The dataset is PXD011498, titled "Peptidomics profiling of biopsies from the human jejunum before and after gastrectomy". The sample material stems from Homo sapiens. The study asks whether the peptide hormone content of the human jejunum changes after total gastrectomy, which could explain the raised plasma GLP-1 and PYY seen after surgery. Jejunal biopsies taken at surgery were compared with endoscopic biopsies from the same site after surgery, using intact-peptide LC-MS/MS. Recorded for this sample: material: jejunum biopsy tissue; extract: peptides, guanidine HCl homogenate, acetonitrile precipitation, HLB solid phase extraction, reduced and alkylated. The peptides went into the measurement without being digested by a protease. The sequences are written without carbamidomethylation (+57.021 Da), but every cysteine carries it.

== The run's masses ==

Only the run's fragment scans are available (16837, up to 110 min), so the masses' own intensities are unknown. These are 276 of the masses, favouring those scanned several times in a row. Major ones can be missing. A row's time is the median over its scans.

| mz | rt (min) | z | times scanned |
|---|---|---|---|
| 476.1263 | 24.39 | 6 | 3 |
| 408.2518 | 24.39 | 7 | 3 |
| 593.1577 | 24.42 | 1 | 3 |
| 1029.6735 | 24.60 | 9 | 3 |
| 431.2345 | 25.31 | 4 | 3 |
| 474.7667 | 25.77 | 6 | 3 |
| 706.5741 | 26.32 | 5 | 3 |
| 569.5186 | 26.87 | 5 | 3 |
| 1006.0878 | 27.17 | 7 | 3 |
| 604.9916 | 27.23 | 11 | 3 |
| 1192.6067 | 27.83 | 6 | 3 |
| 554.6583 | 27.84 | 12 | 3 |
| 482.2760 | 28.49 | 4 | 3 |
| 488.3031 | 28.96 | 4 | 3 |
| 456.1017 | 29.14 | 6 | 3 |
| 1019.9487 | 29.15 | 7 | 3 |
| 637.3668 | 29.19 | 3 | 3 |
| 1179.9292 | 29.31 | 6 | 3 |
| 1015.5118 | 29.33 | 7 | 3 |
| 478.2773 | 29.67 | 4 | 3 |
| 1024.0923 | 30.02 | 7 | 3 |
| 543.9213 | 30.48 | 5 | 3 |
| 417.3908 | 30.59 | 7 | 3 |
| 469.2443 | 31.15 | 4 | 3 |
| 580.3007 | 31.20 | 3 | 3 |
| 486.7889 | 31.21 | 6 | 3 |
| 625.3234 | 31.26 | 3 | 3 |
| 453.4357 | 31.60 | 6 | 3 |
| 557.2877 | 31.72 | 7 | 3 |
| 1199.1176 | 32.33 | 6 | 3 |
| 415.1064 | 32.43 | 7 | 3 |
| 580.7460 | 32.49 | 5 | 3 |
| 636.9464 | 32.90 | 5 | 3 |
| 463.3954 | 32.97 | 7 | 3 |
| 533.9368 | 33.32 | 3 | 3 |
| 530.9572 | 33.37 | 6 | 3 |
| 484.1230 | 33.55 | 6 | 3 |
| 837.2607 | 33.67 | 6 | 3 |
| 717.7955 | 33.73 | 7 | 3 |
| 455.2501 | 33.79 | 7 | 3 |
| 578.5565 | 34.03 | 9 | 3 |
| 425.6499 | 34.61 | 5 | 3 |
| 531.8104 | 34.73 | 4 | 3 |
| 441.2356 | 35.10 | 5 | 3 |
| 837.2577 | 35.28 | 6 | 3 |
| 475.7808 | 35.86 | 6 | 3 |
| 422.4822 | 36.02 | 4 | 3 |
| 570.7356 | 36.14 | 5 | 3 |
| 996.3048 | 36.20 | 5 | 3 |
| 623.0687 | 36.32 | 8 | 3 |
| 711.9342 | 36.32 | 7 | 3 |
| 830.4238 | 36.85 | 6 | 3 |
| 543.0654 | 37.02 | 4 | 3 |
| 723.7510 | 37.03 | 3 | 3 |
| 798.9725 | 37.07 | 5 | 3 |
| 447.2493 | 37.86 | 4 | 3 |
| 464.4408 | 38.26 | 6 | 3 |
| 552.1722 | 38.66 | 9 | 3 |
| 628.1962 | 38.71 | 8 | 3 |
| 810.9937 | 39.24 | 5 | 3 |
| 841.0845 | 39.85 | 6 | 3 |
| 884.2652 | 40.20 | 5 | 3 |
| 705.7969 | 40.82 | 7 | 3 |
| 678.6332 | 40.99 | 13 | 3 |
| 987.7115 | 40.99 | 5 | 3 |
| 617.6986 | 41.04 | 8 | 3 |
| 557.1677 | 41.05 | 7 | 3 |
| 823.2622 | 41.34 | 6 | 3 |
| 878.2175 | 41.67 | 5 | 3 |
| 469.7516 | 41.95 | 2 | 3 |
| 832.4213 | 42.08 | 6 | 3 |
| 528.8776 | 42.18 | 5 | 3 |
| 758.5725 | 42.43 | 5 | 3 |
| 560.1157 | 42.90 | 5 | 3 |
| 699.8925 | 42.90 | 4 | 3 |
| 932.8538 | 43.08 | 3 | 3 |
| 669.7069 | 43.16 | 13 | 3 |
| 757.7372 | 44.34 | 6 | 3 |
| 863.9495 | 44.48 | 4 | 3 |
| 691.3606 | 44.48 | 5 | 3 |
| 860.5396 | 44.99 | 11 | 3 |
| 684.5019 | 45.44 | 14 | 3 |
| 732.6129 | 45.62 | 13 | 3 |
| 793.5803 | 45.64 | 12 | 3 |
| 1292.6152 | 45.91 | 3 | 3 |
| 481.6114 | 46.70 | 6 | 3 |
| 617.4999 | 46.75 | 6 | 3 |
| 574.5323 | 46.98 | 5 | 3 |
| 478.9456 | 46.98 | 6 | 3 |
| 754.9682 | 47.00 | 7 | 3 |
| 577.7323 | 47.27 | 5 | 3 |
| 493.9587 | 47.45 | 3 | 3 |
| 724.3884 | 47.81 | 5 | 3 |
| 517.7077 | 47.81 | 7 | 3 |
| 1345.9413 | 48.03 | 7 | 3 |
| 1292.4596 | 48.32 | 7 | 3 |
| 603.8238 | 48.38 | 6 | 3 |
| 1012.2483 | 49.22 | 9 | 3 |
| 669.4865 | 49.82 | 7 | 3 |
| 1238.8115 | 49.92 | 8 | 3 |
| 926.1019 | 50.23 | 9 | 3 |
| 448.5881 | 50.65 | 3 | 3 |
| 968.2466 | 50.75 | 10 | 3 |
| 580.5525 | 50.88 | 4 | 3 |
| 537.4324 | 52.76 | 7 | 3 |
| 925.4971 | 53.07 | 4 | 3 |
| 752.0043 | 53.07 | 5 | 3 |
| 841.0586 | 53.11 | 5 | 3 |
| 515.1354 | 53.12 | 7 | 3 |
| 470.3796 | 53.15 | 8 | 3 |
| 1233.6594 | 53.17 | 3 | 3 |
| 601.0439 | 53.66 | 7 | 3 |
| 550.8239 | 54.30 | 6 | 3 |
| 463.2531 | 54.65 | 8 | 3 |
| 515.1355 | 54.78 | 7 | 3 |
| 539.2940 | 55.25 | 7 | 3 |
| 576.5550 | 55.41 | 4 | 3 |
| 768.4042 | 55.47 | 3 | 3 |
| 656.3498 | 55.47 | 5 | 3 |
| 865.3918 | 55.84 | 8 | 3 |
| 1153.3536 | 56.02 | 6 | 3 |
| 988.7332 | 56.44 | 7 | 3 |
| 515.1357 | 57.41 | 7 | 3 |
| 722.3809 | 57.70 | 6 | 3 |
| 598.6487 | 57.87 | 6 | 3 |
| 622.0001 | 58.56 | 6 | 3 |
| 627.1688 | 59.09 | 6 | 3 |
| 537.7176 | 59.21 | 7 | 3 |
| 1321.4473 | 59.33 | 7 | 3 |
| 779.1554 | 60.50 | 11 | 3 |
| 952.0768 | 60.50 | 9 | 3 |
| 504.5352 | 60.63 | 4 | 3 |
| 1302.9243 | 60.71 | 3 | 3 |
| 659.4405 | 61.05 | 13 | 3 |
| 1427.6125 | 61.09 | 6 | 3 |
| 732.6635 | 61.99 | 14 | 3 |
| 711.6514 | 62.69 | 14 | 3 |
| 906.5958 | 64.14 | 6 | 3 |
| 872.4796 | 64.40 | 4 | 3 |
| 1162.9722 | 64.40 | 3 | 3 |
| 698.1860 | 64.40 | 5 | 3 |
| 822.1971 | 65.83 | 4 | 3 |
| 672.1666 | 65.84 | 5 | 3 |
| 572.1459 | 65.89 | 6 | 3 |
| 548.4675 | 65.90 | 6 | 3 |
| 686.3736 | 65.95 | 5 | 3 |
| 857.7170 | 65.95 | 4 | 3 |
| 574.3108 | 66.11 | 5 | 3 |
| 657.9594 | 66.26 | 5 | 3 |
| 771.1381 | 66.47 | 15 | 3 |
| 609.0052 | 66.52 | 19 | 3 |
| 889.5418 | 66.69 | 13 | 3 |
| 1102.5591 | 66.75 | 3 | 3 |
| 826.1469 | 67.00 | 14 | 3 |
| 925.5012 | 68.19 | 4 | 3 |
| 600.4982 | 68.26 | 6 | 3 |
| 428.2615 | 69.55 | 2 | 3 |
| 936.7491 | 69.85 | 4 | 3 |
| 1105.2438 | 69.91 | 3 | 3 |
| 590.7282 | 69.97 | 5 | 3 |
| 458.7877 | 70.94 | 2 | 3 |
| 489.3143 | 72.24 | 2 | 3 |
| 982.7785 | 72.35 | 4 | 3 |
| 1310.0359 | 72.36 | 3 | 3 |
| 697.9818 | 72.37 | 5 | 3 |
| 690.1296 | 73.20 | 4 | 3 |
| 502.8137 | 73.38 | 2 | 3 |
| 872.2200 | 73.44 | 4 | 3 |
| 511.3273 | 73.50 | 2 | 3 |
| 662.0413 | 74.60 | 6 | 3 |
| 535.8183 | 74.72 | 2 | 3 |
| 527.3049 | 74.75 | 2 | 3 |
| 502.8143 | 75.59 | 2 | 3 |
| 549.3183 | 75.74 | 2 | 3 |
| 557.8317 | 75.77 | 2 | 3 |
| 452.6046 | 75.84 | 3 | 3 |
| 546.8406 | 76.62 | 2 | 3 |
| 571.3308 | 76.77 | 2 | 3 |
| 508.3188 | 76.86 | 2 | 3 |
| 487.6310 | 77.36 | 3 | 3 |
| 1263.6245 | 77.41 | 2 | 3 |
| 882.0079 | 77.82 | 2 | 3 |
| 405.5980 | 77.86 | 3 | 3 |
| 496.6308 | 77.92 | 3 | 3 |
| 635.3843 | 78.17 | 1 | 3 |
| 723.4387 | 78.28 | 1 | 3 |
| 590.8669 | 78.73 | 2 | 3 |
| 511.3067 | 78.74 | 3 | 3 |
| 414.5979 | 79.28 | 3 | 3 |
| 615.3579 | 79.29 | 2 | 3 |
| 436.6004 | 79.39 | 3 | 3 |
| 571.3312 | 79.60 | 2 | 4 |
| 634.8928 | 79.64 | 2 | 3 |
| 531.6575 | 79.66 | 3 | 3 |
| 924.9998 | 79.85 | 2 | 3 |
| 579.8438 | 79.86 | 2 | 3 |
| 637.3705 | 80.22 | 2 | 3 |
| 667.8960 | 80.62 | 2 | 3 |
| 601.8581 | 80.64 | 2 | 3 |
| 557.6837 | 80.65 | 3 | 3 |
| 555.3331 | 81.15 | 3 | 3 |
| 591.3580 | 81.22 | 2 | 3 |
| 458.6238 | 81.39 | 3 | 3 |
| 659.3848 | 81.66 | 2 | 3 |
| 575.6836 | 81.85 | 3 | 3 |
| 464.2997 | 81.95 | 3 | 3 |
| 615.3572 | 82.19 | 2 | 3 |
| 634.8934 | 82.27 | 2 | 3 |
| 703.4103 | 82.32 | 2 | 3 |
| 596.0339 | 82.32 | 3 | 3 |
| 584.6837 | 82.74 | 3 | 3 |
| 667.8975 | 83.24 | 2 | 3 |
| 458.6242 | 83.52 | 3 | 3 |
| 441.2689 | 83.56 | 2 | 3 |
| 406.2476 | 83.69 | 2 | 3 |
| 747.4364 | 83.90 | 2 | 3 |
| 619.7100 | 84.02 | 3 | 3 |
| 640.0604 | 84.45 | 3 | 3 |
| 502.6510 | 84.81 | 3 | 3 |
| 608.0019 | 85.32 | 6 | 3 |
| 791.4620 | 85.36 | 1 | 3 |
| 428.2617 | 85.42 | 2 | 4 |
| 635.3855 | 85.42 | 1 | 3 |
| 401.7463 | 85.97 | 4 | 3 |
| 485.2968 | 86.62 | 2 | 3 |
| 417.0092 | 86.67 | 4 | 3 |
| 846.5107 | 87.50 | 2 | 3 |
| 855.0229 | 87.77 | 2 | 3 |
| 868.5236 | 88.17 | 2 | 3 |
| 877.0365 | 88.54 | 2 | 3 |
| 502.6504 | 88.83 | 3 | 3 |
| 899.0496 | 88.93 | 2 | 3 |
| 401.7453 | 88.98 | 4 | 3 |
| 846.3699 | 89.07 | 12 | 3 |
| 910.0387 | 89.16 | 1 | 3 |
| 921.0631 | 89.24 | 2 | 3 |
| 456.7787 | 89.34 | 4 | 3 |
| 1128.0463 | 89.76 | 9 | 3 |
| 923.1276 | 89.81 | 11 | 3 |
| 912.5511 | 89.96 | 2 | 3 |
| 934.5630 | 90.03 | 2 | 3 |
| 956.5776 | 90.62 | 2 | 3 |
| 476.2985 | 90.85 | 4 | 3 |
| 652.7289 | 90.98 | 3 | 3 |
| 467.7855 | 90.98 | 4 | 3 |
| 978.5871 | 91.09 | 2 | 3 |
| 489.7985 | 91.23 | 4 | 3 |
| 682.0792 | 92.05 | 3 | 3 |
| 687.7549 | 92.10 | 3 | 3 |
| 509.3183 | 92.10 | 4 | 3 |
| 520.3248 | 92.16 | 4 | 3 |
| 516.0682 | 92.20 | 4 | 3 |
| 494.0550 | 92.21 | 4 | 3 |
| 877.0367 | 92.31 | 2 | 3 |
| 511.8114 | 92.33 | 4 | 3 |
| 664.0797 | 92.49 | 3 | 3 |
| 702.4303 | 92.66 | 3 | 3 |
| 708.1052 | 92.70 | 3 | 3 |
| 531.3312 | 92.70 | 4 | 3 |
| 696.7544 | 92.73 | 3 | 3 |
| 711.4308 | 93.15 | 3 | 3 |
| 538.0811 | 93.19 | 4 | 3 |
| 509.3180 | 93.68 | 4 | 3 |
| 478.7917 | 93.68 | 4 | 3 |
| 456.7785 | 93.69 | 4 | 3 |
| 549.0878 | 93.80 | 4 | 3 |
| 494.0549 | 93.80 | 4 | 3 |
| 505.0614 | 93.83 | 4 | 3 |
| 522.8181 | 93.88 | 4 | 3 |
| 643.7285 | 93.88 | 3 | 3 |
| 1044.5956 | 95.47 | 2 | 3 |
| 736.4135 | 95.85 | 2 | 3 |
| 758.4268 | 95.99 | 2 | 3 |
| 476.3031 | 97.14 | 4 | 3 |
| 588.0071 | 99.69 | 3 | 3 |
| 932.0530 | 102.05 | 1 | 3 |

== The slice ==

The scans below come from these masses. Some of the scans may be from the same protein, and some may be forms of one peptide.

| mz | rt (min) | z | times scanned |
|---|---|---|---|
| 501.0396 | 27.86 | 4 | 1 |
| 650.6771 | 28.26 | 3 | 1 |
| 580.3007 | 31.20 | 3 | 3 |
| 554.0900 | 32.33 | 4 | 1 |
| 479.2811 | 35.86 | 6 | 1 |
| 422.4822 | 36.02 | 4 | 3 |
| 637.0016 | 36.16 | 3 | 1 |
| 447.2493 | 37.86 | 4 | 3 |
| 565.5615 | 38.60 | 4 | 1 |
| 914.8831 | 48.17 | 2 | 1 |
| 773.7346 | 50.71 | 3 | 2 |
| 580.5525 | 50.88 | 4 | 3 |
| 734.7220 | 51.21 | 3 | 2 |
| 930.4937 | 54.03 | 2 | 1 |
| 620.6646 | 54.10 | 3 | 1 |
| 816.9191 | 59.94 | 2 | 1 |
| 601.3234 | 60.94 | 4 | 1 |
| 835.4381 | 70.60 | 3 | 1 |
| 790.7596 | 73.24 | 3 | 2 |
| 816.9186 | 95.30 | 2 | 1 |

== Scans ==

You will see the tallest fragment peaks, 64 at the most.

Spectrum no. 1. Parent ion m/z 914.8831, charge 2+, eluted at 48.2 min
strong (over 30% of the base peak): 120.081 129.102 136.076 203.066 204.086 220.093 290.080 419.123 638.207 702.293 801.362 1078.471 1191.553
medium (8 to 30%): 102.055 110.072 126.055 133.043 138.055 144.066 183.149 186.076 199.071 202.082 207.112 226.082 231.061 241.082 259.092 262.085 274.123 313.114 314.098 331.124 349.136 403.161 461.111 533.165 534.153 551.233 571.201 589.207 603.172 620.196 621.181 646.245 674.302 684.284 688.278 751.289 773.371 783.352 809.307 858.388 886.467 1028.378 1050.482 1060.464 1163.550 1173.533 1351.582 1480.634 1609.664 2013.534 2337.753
Best hit: DDDDKIVGGYICEENS
Posterior probability: 99%
Protein: Trypsin-2 (PRSS2, P07478)
Peak identities: y2 = 220.093 | y3 = 349.136 | y5 = 638.207 | y6 = 751.289 | b2 = 231.061 | b4 = 461.111 | b5 = 589.207 | b6 = 702.293 | b7 = 801.362 | b8 = 858.388 | b10 = 1078.471 | b11 = 1191.553 | b12 = 1351.582 | b13 = 1480.634 | b14 = 1609.664 | y2-H2O = 202.082 | y3-H2O = 331.124 | y5-H2O = 620.196 | y5-NH3 = 621.181 | b5-H2O = 571.201 | b6-H2O = 684.284 | b7-H2O = 783.352 | b10-H2O = 1060.464 | b11-H2O = 1173.533 | a2 = 203.066 | a6 = 674.302 | a7 = 773.371 | a11 = 1163.550 | int EE-H2O = 241.082 | int EE = 259.092 | int CE-CO = 262.085 | int IC = 274.123 | int CE = 290.080 | int ICE = 403.161 | int CEE = 419.123 | int CEEN = 533.165 | imm E = 102.055 | imm C(cam) = 133.043 | imm Y = 136.076

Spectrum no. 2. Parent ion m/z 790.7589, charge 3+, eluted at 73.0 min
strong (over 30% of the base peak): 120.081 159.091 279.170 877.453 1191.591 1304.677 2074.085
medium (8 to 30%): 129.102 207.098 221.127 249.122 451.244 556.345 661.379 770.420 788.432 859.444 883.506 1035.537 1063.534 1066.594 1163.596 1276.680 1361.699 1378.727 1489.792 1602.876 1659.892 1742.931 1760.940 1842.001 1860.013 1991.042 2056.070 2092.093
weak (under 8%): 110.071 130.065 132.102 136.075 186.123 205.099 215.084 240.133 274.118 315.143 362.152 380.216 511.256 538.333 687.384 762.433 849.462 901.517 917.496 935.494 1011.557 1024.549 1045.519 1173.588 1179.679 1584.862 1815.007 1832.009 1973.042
Best hit: RFFPLESWQIGKIGTVMTFL
Posterior probability: 99%
Protein: D-dopachrome decarboxylase (DDT, P30046)
Peak identities: y1 = 132.102 | y2 = 279.170 | y3 = 380.216 | y4 = 511.256 | y10 = 1066.594 | y11 = 1179.679 | b3 = 451.244 | b5 = 661.379 | b7 = 877.453 | b8 = 1063.534 | b9 = 1191.591 | b10 = 1304.677 | b11 = 1361.699 | b12 = 1489.792 | b13 = 1602.876 | b14 = 1659.892 | b15 = 1760.940 | b16 = 1860.013 | b17 = 1991.042 | b18 = 2092.093 | b7-H2O = 859.444 | b8-H2O = 1045.519 | b9-H2O = 1173.588 | b13-H2O = 1584.862 | b15-H2O = 1742.931 | b16-H2O = 1842.001 | b17-H2O = 1973.042 | b18-H2O = 2074.085 | a7 = 849.462 | a8 = 1035.537 | a9 = 1163.596 | a10 = 1276.680 | a16 = 1832.009 | int GK = 186.123 | int TF-CO = 221.127 | int TF = 249.122 | int SW = 274.118 | int WQ = 315.143 | imm F = 120.081 | imm W = 159.091

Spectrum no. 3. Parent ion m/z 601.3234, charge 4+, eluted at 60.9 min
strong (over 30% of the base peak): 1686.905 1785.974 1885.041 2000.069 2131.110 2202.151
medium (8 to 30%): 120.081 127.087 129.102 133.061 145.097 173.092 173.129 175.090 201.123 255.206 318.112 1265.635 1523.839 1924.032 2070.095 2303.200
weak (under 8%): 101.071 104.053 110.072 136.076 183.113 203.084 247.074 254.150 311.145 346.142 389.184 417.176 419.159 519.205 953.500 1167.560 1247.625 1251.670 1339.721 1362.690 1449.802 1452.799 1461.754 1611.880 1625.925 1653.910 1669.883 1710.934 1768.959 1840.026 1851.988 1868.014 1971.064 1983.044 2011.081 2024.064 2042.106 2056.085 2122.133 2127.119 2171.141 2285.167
Best hit: VTAMDVVYALKRQGRTLYGFGG
Posterior probability: 99%
Protein: Histone H4 (H4C1, P62805)
Peak identities: y2 = 133.061 | y12 = 1339.721 | y13 = 1452.799 | y14 = 1523.839 | y15 = 1686.905 | y16 = 1785.974 | y17 = 1885.041 | y18 = 2000.069 | y19 = 2131.110 | y20 = 2202.151 | y21 = 2303.200 | b2 = 201.123 | y15-NH3 = 1669.883 | y16-NH3 = 1768.959 | y17-NH3 = 1868.014 | y18-NH3 = 1983.044 | y21-H2O = 2285.167 | b2-H2O = 183.113 | b3-H2O = 254.150 | a2 = 173.129 | int TA-CO = 145.097 | int TA = 173.092 | int AM-CO = 175.090 | int AM = 203.084 | int MD = 247.074 | int AMD = 318.112 | int MDV = 346.142 | int AMDV = 417.176 | int TAMD = 419.159 | imm Q = 101.071 | imm M = 104.053 | imm F = 120.081 | imm Y = 136.076

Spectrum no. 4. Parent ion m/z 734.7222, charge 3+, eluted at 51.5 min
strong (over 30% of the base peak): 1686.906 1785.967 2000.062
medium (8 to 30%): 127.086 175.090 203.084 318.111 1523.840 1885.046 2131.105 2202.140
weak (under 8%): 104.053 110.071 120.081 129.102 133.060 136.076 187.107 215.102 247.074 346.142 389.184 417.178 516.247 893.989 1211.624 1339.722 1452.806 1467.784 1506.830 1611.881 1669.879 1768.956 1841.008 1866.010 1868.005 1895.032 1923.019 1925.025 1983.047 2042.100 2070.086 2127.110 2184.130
Relative to scan 3, this peptide measures about 200.12 Da lighter. The peaks in common include scan 3's y12, y13, y14, y15, y16, y17, y18 and y19.
Best hit: AMDVVYALKRQGRTLYGFGG
Posterior probability: 99%
Protein: Histone H4 (H4C1, P62805)
Peak identities: y2 = 133.060 | y11 = 1211.624 | y12 = 1339.722 | y13 = 1452.806 | y14 = 1523.840 | y15 = 1686.906 | y16 = 1785.967 | y17 = 1885.046 | y18 = 2000.062 | y19 = 2131.105 | b2 = 203.084 | b3 = 318.111 | b4 = 417.178 | b5 = 516.247 | b16 = 1866.010 | b17 = 1923.019 | b18 = 2070.086 | b19 = 2127.110 | y15-NH3 = 1669.879 | y16-NH3 = 1768.956 | y17-NH3 = 1868.005 | y18-NH3 = 1983.047 | a2 = 175.090 | a4 = 389.184 | a17 = 1895.032 | a18 = 2042.100 | parent = 2202.140 | int DV-CO = 187.107 | int DV = 215.102 | int MD = 247.074 | int MDV = 346.142 | imm M = 104.053 | imm F = 120.081 | imm Y = 136.076

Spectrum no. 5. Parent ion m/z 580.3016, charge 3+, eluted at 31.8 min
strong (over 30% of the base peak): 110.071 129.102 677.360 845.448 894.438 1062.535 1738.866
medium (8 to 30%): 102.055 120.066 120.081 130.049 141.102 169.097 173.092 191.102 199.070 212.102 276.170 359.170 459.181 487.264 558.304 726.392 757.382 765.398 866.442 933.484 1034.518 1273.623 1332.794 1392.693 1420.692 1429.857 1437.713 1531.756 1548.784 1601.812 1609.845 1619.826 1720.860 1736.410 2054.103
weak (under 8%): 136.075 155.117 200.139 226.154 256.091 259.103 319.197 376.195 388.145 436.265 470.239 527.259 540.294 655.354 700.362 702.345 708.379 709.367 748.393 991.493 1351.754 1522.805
Best hit: [+42.0106]-SSGNAKIGHPAPNFKAT
Posterior probability: 99%
Protein: Peroxiredoxin-1 (PRDX1, Q06830)
Peak identities: y1 = 120.066 | y2 = 191.102 | y3 = 319.197 | y6 = 677.360 | y7 = 748.393 | y8 = 845.448 | y13 = 1351.754 | y15 = 1522.805 | y16 = 1609.845 | b1 = 130.049 | b4 = 388.145 | b5 = 459.181 | b7 = 700.362 | b8 = 757.382 | b9 = 894.438 | b10 = 991.493 | b11 = 1062.535 | b13 = 1273.623 | b14 = 1420.692 | b15 = 1548.784 | b16 = 1619.826 | y2-H2O = 173.092 | b2-H2O = 199.070 | b3-H2O = 256.091 | b15-NH3 = 1531.756 | b16-H2O = 1601.812 | a1 = 102.055 | a9 = 866.442 | a14 = 1392.693 | int PA-CO = 141.102 | int PA = 169.097 | int AK = 200.139 | int PN = 212.102 | int SGN = 259.103 | int FK = 276.170 | int PNF = 359.170 | int KIGH = 436.265 | int PNFK = 487.264 | int PAPNF = 527.259 | int PNFKA = 558.304 | int PAPNFK = 655.354 | imm H = 110.071 | imm F = 120.081

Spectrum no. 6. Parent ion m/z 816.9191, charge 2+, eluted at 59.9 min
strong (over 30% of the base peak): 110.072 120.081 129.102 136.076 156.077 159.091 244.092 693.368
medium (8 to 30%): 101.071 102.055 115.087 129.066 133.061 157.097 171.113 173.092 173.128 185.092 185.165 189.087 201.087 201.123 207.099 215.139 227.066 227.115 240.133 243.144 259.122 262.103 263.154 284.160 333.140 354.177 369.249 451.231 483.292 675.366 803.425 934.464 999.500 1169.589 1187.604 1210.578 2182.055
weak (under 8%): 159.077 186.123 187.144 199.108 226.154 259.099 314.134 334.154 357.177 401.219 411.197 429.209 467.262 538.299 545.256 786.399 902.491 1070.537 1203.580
Best hit: TSIQDWVQKTIAEN
Posterior probability: 99%
Protein: Haptoglobin (HP, P00738)
Peak identities: y1 = 133.061 | y2 = 262.103 | y3 = 333.140 | y6 = 675.366 | y7 = 803.425 | y8 = 902.491 | b2 = 189.087 | b5 = 545.256 | b10 = 1187.604 | y2-H2O = 244.092 | y7-NH3 = 786.399 | b3-H2O = 284.160 | b10-H2O = 1169.589 | int IQD = 357.177 | imm Q = 101.071 | imm E = 102.055 | imm W = 159.091

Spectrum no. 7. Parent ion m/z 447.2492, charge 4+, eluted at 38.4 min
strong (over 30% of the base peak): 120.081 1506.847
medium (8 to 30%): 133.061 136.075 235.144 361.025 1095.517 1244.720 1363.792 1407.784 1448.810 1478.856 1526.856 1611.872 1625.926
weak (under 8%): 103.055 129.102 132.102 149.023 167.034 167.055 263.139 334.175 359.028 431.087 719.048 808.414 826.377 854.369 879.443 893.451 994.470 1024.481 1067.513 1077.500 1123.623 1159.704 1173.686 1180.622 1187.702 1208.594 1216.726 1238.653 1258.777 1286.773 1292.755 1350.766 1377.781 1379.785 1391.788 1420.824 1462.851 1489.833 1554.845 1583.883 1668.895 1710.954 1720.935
Against scan 4, the neutral mass is about 416.18 Da lighter. Shared peaks include that scan's y2. Moved by the same mass: scan 4's b17 to 1506.847 (b13 here), b19 to 1710.954 (b15 here).
Best hit: VYALKRQGRTLYGFGG
Posterior probability: 90%
Protein: Histone H4 (H4C1, P62805)
Peak identities: y2 = 133.061 | b2 = 263.139 | b3 = 334.175 | b10 = 1173.686 | b11 = 1286.773 | b13 = 1506.847 | b15 = 1710.954 | y15-H2O = 1668.895 | b13-NH3 = 1489.833 | a2 = 235.144 | a11 = 1258.777 | a13 = 1478.856 | imm F = 120.081 | imm Y = 136.075

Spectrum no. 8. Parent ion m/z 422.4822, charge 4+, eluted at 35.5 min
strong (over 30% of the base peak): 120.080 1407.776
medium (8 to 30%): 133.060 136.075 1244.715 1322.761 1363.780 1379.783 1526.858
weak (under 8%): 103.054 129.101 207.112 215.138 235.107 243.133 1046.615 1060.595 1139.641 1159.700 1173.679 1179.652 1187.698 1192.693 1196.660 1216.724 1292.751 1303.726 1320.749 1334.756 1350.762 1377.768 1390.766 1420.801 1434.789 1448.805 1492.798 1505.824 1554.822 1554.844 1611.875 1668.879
Against scan 7, the neutral mass is about 99.07 Da lighter. The peaks in common include that scan's y2. Shifted by that mass: that scan's b3 to 235.107 (b2 here), b11 to 1187.698 (b10 here), b13 to 1407.776 (b12 here), b15 to 1611.875 (b14 here).
Best hit: YALKRQGRTLYGFGG
Posterior probability: 90%
Protein: Histone H4 (H4C1, P62805)
Peak identities: y2 = 133.060 | b2 = 235.107 | b10 = 1187.698 | b11 = 1350.762 | b12 = 1407.776 | b13 = 1554.844 | b14 = 1611.875 | y13-H2O = 1434.789 | y14-H2O = 1505.824 | b12-NH3 = 1390.766 | a2 = 207.112 | a10 = 1159.700 | a11 = 1322.761 | a12 = 1379.783 | a13 = 1526.858 | int TL = 215.138 | imm F = 120.080 | imm Y = 136.075

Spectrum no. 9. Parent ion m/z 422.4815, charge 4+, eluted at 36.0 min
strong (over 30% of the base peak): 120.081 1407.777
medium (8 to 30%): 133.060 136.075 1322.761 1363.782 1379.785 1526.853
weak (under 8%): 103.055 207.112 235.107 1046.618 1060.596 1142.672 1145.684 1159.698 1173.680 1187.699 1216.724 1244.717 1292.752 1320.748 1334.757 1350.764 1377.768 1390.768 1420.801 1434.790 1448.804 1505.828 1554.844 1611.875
Same precursor as scan 8. The peaks in common include that scan's b2, b10, b11, b12, b13, b14 and y2.
Best hit: YALKRQGRTLYGFGG
Posterior probability: 90%
Protein: Histone H4 (H4C1, P62805)
Peak identities: y2 = 133.060 | b2 = 235.107 | b10 = 1187.699 | b11 = 1350.764 | b12 = 1407.777 | b13 = 1554.844 | b14 = 1611.875 | y13-H2O = 1434.790 | y14-H2O = 1505.828 | b12-NH3 = 1390.768 | a2 = 207.112 | a10 = 1159.698 | a11 = 1322.761 | a12 = 1379.785 | a13 = 1526.853 | imm F = 120.081 | imm Y = 136.075

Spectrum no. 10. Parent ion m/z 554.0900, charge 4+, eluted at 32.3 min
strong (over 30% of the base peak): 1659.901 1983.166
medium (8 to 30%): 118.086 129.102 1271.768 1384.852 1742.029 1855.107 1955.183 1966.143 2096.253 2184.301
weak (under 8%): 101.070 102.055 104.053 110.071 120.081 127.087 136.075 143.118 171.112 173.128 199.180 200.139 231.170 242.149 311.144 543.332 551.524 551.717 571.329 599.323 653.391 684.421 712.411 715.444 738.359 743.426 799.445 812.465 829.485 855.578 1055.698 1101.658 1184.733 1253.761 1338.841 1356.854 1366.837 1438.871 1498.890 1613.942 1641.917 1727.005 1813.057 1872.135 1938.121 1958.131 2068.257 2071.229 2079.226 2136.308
Best hit: VAAKKTKKSLESINSRLQLV
Posterior probability: 99%
Protein: Large ribosomal subunit protein eL30 (RPL30, P62888)
Peak identities: y1 = 118.086 | y2 = 231.170 | y6 = 715.444 | y7 = 829.485 | b2 = 171.112 | b3 = 242.149 | b8 = 855.578 | b10 = 1055.698 | b11 = 1184.733 | b12 = 1271.768 | b13 = 1384.852 | b14 = 1498.890 | b16 = 1742.029 | b17 = 1855.107 | b18 = 1983.166 | b19 = 2096.253 | y7-NH3 = 812.465 | b12-H2O = 1253.761 | b13-H2O = 1366.837 | b13-NH3²⁺ = 684.421 | b18-NH3 = 1966.143 | b19-NH3 = 2079.226 | a2 = 143.118 | a13 = 1356.854 | a18 = 1955.183 | a19 = 2068.257 | int AK = 200.139 | imm Q = 101.070 | imm E = 102.055

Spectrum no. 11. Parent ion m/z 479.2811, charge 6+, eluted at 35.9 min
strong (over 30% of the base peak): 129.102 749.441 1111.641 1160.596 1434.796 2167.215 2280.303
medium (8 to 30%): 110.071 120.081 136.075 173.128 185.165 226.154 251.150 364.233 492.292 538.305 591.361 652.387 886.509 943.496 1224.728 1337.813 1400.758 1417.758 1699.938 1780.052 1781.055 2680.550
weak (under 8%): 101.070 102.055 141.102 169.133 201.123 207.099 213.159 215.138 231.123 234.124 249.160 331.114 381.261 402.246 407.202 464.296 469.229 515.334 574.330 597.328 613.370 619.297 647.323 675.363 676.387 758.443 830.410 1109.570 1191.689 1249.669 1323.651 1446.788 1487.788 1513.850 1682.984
Best hit: LHLQVLSTRNENKLLPKHPHLVRQ
Posterior probability: 99%
Protein: Desmoglein-2 (DSG2, Q14126)
Peak identities: y3 = 402.246 | y4 = 515.334 | y5 = 652.387 | y6 = 749.441 | y9 = 1111.641 | y10 = 1224.728 | y11 = 1337.813 | y18 = 2167.215 | y19 = 2280.303 | b2 = 251.150 | b3 = 364.233 | b4 = 492.292 | b5 = 591.361 | b5-NH3 = 574.330 | a4 = 464.296 | int LS-CO = 173.128 | int VL-CO = 185.165 | int LS = 201.123 | int VL = 213.159 | int PK = 226.154 | int PKHPH = 597.328 | imm Q = 101.070 | imm E = 102.055 | imm H = 110.071

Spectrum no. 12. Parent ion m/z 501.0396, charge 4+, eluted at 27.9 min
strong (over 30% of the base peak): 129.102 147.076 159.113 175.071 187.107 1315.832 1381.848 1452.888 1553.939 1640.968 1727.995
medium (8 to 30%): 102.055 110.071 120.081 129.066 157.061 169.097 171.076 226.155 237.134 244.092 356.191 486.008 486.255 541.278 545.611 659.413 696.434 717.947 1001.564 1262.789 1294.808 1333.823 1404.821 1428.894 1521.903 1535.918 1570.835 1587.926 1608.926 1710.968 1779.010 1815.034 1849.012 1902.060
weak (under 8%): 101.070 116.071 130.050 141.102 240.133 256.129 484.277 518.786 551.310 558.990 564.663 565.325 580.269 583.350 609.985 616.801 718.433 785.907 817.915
Best hit: VSSSSTASASAKKIIVKHVT
Posterior probability: 99%
Protein: Hydroxyacyl-coenzyme A dehydrogenase, mitochondrial (HADH, Q16836)
Peak identities: y3 = 356.191 | y5 = 583.350 | y6 = 696.434 | y12 = 1294.808 | y13 = 1381.848 | y14 = 1452.888 | y15 = 1553.939 | y16 = 1640.968 | y17 = 1727.995 | y18 = 1815.034 | y19 = 1902.060 | b2 = 187.107 | y1-H2O = 102.055 | y14-H2O²⁺ = 717.947 | y14-NH3²⁺ = 718.433 | y15-H2O = 1535.918 | y17-NH3 = 1710.968 | b2-H2O = 169.097 | b3-H2O = 256.129 | a2 = 159.113 | int SS-CO = 147.076 | int SS-H2O = 157.061 | int SS = 175.071 | int HV = 237.134 | imm H = 110.071

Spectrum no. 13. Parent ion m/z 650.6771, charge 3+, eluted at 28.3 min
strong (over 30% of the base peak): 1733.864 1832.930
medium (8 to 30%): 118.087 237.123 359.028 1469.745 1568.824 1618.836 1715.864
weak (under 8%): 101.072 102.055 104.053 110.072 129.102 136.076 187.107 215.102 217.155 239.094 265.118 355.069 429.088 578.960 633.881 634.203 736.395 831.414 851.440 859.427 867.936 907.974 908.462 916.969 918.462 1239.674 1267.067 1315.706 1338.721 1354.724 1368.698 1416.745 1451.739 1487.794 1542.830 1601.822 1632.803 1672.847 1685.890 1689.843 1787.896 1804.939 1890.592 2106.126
Best hit: TYTEHAKRKTVTAMDVV
Posterior probability: 99%
Protein: Histone H4 (H4C1, P62805)
Peak identities: y1 = 118.087 | y2 = 217.155 | y15 = 1685.890 | b2 = 265.118 | b11 = 1315.706 | b13 = 1487.794 | b14 = 1618.836 | b15 = 1733.864 | b16 = 1832.930 | b16²⁺ = 916.969 | b14-NH3 = 1601.822 | b15-H2O = 1715.864 | b16-NH3²⁺ = 908.462 | a2 = 237.123 | a16 = 1804.939 | int DV-CO = 187.107 | int DV = 215.102 | imm E = 102.055 | imm M = 104.053 | imm H = 110.072 | imm Y = 136.076

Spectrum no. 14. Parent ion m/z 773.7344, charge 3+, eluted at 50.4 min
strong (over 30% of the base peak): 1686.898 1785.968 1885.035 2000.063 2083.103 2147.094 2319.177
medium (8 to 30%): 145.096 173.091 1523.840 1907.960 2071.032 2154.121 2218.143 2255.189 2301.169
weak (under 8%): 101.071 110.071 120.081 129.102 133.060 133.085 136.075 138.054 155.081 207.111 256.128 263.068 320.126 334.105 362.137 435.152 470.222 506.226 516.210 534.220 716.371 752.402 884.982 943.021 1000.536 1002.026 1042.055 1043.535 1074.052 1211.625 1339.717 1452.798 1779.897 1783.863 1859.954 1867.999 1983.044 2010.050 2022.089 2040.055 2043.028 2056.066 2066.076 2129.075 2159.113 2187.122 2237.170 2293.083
Compared with scan 3, the neutral mass is about 83.08 Da lighter. Recurring here: scan 3's y2, y12, y13, y14, y15, y16, y17 and y18.
Best hit: TAM[+15.9949]DVVYALKRQGRTLYGFGG
Posterior probability: 99%
Protein: Histone H4 (H4C1, P62805)
Peak identities: y2 = 133.060 | y11 = 1211.625 | y12 = 1339.717 | y13 = 1452.798 | y14 = 1523.840 | y15 = 1686.898 | y16 = 1785.968 | y17 = 1885.035 | y17²⁺ = 943.021 | y18 = 2000.063 | y18²⁺ = 1000.536 | y19 = 2147.094 | y19²⁺ = 1074.052 | y20 = 2218.143 | b2 = 173.091 | b3 = 320.126 | b4 = 435.152 | b5 = 534.220 | b17 = 1983.044 | b18 = 2040.055 | b19 = 2187.122 | y16-NH3²⁺ = 884.982 | y17-NH3 = 1867.999 | y19-CH4SO = 2083.103 | y19-H2O = 2129.075 | y19-CH4SO²⁺ = 1042.055 | b2-H2O = 155.081 | b3-CH4SO = 256.128 | b5-CH4SO = 470.222 | b5-H2O = 516.210 | b13-H2O²⁺ = 716.371 | a2 = 145.096 | a5 = 506.226 | parent-CH4SO³⁺ = 752.402 | parent = 2319.177 | int M[+15.9949]D = 263.068 | int AM[+15.9949]D = 334.105 | int M[+15.9949]DV = 362.137 | imm Q = 101.071 | imm F = 120.081 | imm Y = 136.075

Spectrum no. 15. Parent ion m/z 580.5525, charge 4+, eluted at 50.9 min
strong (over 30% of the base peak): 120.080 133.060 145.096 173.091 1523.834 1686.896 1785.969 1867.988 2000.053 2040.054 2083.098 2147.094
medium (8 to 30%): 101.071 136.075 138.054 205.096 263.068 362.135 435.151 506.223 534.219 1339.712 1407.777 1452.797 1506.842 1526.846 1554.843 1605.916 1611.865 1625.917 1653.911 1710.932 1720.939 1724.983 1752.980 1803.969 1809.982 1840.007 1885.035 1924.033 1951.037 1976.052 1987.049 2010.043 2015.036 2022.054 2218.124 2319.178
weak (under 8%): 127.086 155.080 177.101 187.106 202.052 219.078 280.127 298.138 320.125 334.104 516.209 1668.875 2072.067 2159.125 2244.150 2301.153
The same neutral mass as scan 14, in a different charge state and at about the same time. The peaks in common include scan 14's y13, y14, y15, y16, y17, y18, y19 and y20.
Best hit: TAM[+15.9949]DVVYALKRQGRTLYGFGG
Posterior probability: 99%
Protein: Histone H4 (H4C1, P62805)
Peak identities: y2 = 133.060 | y3 = 280.127 | y12 = 1339.712 | y13 = 1452.797 | y14 = 1523.834 | y15 = 1686.896 | y16 = 1785.969 | y17 = 1885.035 | y18 = 2000.053 | y19 = 2147.094 | y20 = 2218.124 | b2 = 173.091 | b3 = 320.125 | b4 = 435.151 | b5 = 534.219 | b18 = 2040.054 | b20 = 2244.150 | y15-H2O = 1668.875 | y19-CH4SO = 2083.098 | b2-H2O = 155.080 | b5-H2O = 516.209 | b18-CH4SO = 1976.052 | b18-H2O = 2022.054 | a2 = 145.096 | a5 = 506.223 | parent = 2319.178 | int GF-CO = 177.101 | int GF = 205.096 | int AM[+15.9949] = 219.078 | int M[+15.9949]D = 263.068 | int AM[+15.9949]D = 334.104 | int M[+15.9949]DV = 362.135 | imm Q = 101.071 | imm F = 120.080 | imm Y = 136.075

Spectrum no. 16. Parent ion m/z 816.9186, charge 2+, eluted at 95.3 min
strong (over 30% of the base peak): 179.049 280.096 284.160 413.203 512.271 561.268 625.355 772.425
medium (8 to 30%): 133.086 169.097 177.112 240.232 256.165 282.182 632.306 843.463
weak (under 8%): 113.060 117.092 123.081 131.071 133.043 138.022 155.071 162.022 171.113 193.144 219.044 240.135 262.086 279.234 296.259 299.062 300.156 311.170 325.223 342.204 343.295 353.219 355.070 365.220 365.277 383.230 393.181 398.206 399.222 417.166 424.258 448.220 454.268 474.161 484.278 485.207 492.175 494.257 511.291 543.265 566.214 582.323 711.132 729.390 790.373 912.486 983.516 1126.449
Best hit: [+42.0106]-AGLEVLFASAAPAITC
Posterior probability: 99%
Protein: Proteasome inhibitor PI31 subunit (PSMF1, Q92530)
Peak identities: y1 = 179.049 | y2 = 280.096 | y3 = 393.181 | y5 = 561.268 | y6 = 632.306 | y8 = 790.373 | b3 = 284.160 | b4 = 413.203 | b5 = 512.271 | b6 = 625.355 | b7 = 772.425 | b8 = 843.463 | y2-H2O = 262.086 | y5-H2O = 543.265 | b5-H2O = 494.257 | b9-H2O = 912.486 | b10-H2O = 983.516 | a3 = 256.165 | a5 = 484.278 | int AP = 169.097 | int GL = 171.113 | int AAP = 240.135 | int PAI = 282.182 | int GLE = 300.156 | int AAPA = 311.170 | int LEV = 342.204 | int APAI = 353.219 | int PAIT = 383.230 | int GLEV = 399.222 | imm C(cam) = 133.043

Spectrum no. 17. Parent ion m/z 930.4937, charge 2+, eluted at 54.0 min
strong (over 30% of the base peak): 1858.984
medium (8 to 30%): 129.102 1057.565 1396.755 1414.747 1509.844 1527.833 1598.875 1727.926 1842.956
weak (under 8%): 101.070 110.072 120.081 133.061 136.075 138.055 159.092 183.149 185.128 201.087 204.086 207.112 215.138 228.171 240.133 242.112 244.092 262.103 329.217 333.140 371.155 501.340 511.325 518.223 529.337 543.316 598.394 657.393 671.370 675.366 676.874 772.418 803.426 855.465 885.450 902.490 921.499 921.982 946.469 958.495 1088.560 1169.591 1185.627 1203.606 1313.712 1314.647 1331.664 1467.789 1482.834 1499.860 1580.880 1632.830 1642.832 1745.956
Compared with scan 6, this peptide measures about 227.15 Da heavier. The peaks in common include that scan's y1, y2, y3, y6, y7 and y8. Moved by the same mass: that scan's b5 to 772.418 (b7 here), b10 to 1414.747 (b12 here).
Best hit: KVTSIQDWVQKTIAEN
Posterior probability: 99%
Protein: Haptoglobin (HP, P00738)
Peak identities: y1 = 133.061 | y2 = 262.103 | y3 = 333.140 | y6 = 675.366 | y7 = 803.426 | y8 = 902.490 | y9 = 1088.560 | y10 = 1203.606 | y11 = 1331.664 | y14 = 1632.830 | b2 = 228.171 | b3 = 329.217 | b5 = 529.337 | b6 = 657.393 | b7 = 772.418 | b8 = 958.495 | b9 = 1057.565 | b10 = 1185.627 | b11 = 1313.712 | b12 = 1414.747 | b13 = 1527.833 | b14 = 1598.875 | b15 = 1727.926 | y2-H2O = 244.092 | y11-NH3 = 1314.647 | b5-H2O = 511.325 | b12-H2O = 1396.755 | b13-H2O = 1509.844 | b14-H2O = 1580.880 | b15-H2O²⁺ = 855.465 | a5 = 501.340 | a13 = 1499.860 | parent-H2O²⁺ = 921.499 | parent-NH3²⁺ = 921.982 | int IA = 185.128 | int AE = 201.087 | int TI = 215.138 | imm Q = 101.070 | imm W = 159.092

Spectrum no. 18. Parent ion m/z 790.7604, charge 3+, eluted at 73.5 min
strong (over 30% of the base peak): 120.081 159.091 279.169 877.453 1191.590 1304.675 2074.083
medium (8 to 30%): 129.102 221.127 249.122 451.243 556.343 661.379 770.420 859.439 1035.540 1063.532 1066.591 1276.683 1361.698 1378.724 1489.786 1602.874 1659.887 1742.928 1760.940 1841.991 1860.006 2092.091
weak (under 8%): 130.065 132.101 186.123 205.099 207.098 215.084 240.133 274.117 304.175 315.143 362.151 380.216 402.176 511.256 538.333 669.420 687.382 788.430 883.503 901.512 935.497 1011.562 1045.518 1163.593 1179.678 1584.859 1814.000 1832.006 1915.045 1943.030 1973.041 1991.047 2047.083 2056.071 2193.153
Same precursor as scan 2. Recurring here: scan 2's b17, b18, y1, y2, y3, y4, y10 and y11.
Best hit: RFFPLESWQIGKIGTVMTFL
Posterior probability: 99%
Protein: D-dopachrome decarboxylase (DDT, P30046)
Peak identities: y1 = 132.101 | y2 = 279.169 | y3 = 380.216 | y4 = 511.256 | y10 = 1066.591 | y11 = 1179.678 | b2 = 304.175 | b3 = 451.243 | b5 = 661.379 | b7 = 877.453 | b8 = 1063.532 | b9 = 1191.590 | b10 = 1304.675 | b11 = 1361.698 | b12 = 1489.786 | b13 = 1602.874 | b14 = 1659.887 | b15 = 1760.940 | b16 = 1860.006 | b17 = 1991.047 | b18 = 2092.091 | b7-H2O = 859.439 | b8-H2O = 1045.518 | b13-H2O = 1584.859 | b15-H2O = 1742.928 | b16-H2O = 1841.991 | b17-H2O = 1973.041 | b18-H2O = 2074.083 | a8 = 1035.540 | a9 = 1163.593 | a10 = 1276.683 | a16 = 1832.006 | int GK = 186.123 | int TF-CO = 221.127 | int TF = 249.122 | int SW = 274.117 | int WQ = 315.143 | int SWQ = 402.176 | imm F = 120.081 | imm W = 159.091

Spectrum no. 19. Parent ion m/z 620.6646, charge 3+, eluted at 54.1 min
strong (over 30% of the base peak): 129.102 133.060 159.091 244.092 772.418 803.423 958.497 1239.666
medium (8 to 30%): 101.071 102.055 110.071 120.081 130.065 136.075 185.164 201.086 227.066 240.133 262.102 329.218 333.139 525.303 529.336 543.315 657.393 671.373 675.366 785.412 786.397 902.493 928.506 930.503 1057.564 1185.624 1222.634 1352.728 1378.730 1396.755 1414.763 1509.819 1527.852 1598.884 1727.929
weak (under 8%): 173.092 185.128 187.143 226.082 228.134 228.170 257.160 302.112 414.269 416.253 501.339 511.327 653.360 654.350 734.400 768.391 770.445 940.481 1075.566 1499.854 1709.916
Same neutral mass as scan 17, at another charge and at about the same time. Recurring here: scan 17's b14, b15, y1, y2, y3, y6, y7 and y8.
Best hit: KVTSIQDWVQKTIAEN
Posterior probability: 99%
Protein: Haptoglobin (HP, P00738)
Peak identities: y1 = 133.060 | y2 = 262.102 | y3 = 333.139 | y6 = 675.366 | y7 = 803.423 | y8 = 902.493 | b2 = 228.170 | b3 = 329.218 | b4 = 416.253 | b5 = 529.336 | b6 = 657.393 | b7 = 772.418 | b8 = 958.497 | b9 = 1057.564 | b10 = 1185.624 | b12 = 1414.763 | b13 = 1527.852 | b14 = 1598.884 | b15 = 1727.929 | y2-H2O = 244.092 | y7-H2O = 785.412 | y7-NH3 = 786.397 | b5-H2O = 511.327 | b8-H2O = 940.481 | b12-H2O = 1396.755 | b15-H2O = 1709.916 | a5 = 501.339 | a8 = 930.503 | a13 = 1499.854 | int AE-CO = 173.092 | int IA = 185.128 | int AE = 201.086 | int VQ = 228.134 | int QK = 257.160 | int DW = 302.112 | int KTIA = 414.269 | imm Q = 101.071 | imm E = 102.055 | imm W = 159.091

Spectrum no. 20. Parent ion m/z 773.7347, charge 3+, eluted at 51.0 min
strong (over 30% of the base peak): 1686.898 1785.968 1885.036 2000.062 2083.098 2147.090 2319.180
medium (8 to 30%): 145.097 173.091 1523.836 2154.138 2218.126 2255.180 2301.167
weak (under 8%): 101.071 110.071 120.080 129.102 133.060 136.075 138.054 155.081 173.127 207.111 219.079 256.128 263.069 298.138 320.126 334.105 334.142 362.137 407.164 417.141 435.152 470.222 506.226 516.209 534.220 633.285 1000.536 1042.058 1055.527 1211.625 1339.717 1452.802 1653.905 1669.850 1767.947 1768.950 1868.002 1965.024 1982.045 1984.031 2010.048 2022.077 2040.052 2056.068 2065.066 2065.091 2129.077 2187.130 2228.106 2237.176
Same precursor as scan 14. Recurring here: that scan's y14, y15, y16, y17, y18, y18²⁺, y19 and y20.
Best hit: TAM[+15.9949]DVVYALKRQGRTLYGFGG
Posterior probability: 99%
Protein: Histone H4 (H4C1, P62805)
Peak identities: y2 = 133.060 | y10 = 1055.527 | y11 = 1211.625 | y12 = 1339.717 | y13 = 1452.802 | y14 = 1523.836 | y15 = 1686.898 | y16 = 1785.968 | y17 = 1885.036 | y18 = 2000.062 | y18²⁺ = 1000.536 | y19 = 2147.090 | y20 = 2218.126 | b2 = 173.091 | b3 = 320.126 | b4 = 435.152 | b5 = 534.220 | b6 = 633.285 | b18 = 2040.052 | b19 = 2187.130 | y16-H2O = 1767.947 | y16-NH3 = 1768.950 | y17-NH3 = 1868.002 | y18-H2O = 1982.045 | y19-CH4SO = 2083.098 | y19-H2O = 2129.077 | y20-CH4SO = 2154.138 | b2-H2O = 155.081 | b3-CH4SO = 256.128 | b4-H2O = 417.141 | b5-CH4SO = 470.222 | b5-H2O = 516.209 | b17-H2O = 1965.024 | a2 = 145.097 | a5 = 506.226 | parent = 2319.180 | int AM[+15.9949] = 219.079 | int M[+15.9949]D = 263.069 | int AM[+15.9949]D = 334.105 | int M[+15.9949]DV = 362.137 | imm Q = 101.071 | imm F = 120.080 | imm Y = 136.075

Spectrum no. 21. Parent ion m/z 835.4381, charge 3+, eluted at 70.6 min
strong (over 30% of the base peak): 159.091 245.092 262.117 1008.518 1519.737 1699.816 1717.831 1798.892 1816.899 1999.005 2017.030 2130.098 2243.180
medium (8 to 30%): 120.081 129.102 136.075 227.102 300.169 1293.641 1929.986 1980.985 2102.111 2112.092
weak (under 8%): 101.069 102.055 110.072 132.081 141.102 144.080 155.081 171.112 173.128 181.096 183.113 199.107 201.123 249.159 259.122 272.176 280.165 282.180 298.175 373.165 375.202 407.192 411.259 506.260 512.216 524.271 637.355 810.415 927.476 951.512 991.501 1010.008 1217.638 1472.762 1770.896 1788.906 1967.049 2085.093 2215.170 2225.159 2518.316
Best hit: YLGFKRGADPGMPEPTVLSLLWG
Posterior probability: 90%
Protein: Mitochondrial import receptor subunit TOM7 homolog (TOMM7, Q9P0U1)
Peak identities: y2 = 262.117 | y3 = 375.202 | b9 = 1008.518 | b12 = 1293.641 | b14 = 1519.737 | b16 = 1717.831 | b17 = 1816.899 | b18 = 1929.986 | b19 = 2017.030 | b20 = 2130.098 | b21 = 2243.180 | b9-NH3 = 991.501 | b16-H2O = 1699.816 | b17-H2O = 1798.892 | b19-H2O = 1999.005 | b20-H2O = 2112.092 | b21-H2O = 2225.159 | a2 = 249.159 | a17 = 1788.906 | a20 = 2102.111 | int PG = 155.081 | int LG = 171.112 | int TV-CO = 173.128 | int PT-H2O = 181.096 | int TV-H2O = 183.113 | int PT = 199.107 | int TV = 201.123 | int PE = 227.102 | int LW-CO = 272.176 | int PTV-H2O = 280.165 | int PTV = 298.175 | int LW = 300.169 | int PTVL = 411.259 | int PGMPE = 512.216 | int PEPTV = 524.271 | int PEPTVL = 637.355 | imm E = 102.055 | imm F = 120.081 | imm Y = 136.075 | imm W = 159.091

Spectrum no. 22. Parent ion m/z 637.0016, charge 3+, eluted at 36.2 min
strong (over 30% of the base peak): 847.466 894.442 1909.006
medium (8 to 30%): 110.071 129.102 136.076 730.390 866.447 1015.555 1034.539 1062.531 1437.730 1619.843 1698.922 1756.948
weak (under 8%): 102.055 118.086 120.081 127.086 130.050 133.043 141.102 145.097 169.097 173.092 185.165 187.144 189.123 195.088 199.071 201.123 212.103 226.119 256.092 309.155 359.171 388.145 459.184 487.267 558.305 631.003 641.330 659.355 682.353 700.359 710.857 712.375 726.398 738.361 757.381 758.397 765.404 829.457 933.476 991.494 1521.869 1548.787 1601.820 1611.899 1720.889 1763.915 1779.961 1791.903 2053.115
Relative to scan 5, this peptide measures about 170.10 Da heavier. Shared peaks include scan 5's b5, b7, b8, b9, b10, b11, b15 and b16. Moved by the same mass: scan 5's y6 to 847.466 (y8 here), y8 to 1015.555 (y10 here), y13 to 1521.869 (y15 here), y16 to 1779.961 (y18 here).
Best hit: [+42.0106]-SSGNAKIGHPAPNFKATAV
Posterior probability: 99%
Protein: Peroxiredoxin-1 (PRDX1, Q06830)
Peak identities: y1 = 118.086 | y2 = 189.123 | y8 = 847.466 | y10 = 1015.555 | y15 = 1521.869 | y18 = 1779.961 | b1 = 130.050 | b4 = 388.145 | b5 = 459.184 | b7 = 700.359 | b8 = 757.381 | b9 = 894.442 | b10 = 991.494 | b11 = 1062.531 | b14²⁺ = 710.857 | b15 = 1548.787 | b16 = 1619.843 | b17 = 1720.889 | b18 = 1791.903 | y8-H2O = 829.457 | b2-H2O = 199.071 | b3-H2O = 256.092 | b7-H2O = 682.353 | b16-H2O = 1601.820 | a1 = 102.055 | a9 = 866.447 | a11 = 1034.539 | a18 = 1763.915 | parent-H2O³⁺ = 631.003 | int PA-CO = 141.102 | int AT-CO = 145.097 | int PA = 169.097 | int AT = 173.092 | int GH = 195.088 | int PN = 212.103 | int PNF = 359.171 | int PNFK = 487.267 | int PNFKA = 558.305 | int PNFKAT = 659.355 | imm H = 110.071 | imm F = 120.081

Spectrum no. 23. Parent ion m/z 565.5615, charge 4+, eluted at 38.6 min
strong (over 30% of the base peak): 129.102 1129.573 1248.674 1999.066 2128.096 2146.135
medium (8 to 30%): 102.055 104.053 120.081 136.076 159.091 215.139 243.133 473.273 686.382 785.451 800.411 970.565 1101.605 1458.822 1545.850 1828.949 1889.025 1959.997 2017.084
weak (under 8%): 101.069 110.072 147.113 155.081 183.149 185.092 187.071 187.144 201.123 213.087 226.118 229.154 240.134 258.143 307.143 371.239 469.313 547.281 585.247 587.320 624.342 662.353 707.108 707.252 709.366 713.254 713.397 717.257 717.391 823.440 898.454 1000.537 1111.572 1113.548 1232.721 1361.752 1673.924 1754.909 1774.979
Best hit: IEQNTKSPLFMGKVVNPTQK
Posterior probability: 99%
Protein: Alpha-1-antitrypsin (SERPINA1, P01009)
Peak identities: y1 = 147.113 | y4 = 473.273 | y5 = 587.320 | y6 = 686.382 | y7 = 785.451 | y9 = 970.565 | y10 = 1101.605 | y11 = 1248.674 | y12 = 1361.752 | y13 = 1458.822 | y14 = 1545.850 | y15 = 1673.924 | y16 = 1774.979 | y17 = 1889.025 | y18 = 2017.084 | y19 = 2146.135 | b2 = 243.133 | b8 = 898.454 | b18³⁺ = 662.353 | y1-H2O = 129.102 | y2-NH3 = 258.143 | y18-H2O = 1999.066 | y18-NH3²⁺ = 1000.537 | y19-H2O = 2128.096 | a2 = 215.139 | int SP = 185.092 | imm E = 102.055 | imm M = 104.053 | imm F = 120.081

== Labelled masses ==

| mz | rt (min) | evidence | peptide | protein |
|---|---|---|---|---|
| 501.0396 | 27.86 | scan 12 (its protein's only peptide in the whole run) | VSSSSTASASAKKIIVKHVT | HADH (rests on one peptide) |
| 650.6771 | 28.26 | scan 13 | TYTEHAKRKTVTAMDVV | H4C1 |
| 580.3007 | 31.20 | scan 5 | [+42.0106]-SSGNAKIGHPAPNFKAT | PRDX1 |
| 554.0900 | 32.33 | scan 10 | VAAKKTKKSLESINSRLQLV | RPL30 |
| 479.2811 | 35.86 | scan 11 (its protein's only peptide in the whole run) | LHLQVLSTRNENKLLPKHPHLVRQ | DSG2 (rests on one peptide) |
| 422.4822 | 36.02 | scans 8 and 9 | YALKRQGRTLYGFGG | H4C1 |
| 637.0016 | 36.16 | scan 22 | [+42.0106]-SSGNAKIGHPAPNFKATAV | PRDX1 |
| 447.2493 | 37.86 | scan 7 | VYALKRQGRTLYGFGG | H4C1 |
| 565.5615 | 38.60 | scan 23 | IEQNTKSPLFMGKVVNPTQK | SERPINA1 |
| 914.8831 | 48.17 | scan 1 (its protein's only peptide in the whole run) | DDDDKIVGGYICEENS | PRSS2 (rests on one peptide) |
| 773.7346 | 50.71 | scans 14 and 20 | TAM[+15.9949]DVVYALKRQGRTLYGFGG | H4C1 |
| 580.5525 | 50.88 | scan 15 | TAM[+15.9949]DVVYALKRQGRTLYGFGG | H4C1 |
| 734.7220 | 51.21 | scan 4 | AMDVVYALKRQGRTLYGFGG | H4C1 |
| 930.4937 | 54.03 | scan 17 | KVTSIQDWVQKTIAEN | HP |
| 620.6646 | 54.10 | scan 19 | KVTSIQDWVQKTIAEN | HP |
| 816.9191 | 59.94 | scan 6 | TSIQDWVQKTIAEN | HP |
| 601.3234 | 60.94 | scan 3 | VTAMDVVYALKRQGRTLYGFGG | H4C1 |
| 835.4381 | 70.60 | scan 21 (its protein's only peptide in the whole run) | YLGFKRGADPGMPEPTVLSLLWG | TOMM7 (rests on one peptide) |
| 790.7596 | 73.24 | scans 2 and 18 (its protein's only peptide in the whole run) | RFFPLESWQIGKIGTVMTFL | DDT (rests on one peptide) |
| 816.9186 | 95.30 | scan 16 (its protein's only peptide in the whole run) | [+42.0106]-AGLEVLFASAAPAITC | PSMF1 (rests on one peptide) |

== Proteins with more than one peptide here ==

- Scans 3, 4, 7, 8, 9, 13, 14, 15 and 20: 6 peptides of Histone H4 (H4C1, P62805). These scans cover residues 72-103 of its 103 residues.
- Scans 5 and 22: 2 peptides of Peroxiredoxin-1 (PRDX1, Q06830). These scans cover residues 2-20 of its 199 residues.
- Scans 6, 17 and 19: 2 peptides of Haptoglobin (HP, P00738). These scans cover residues 391-406 of its 406 residues.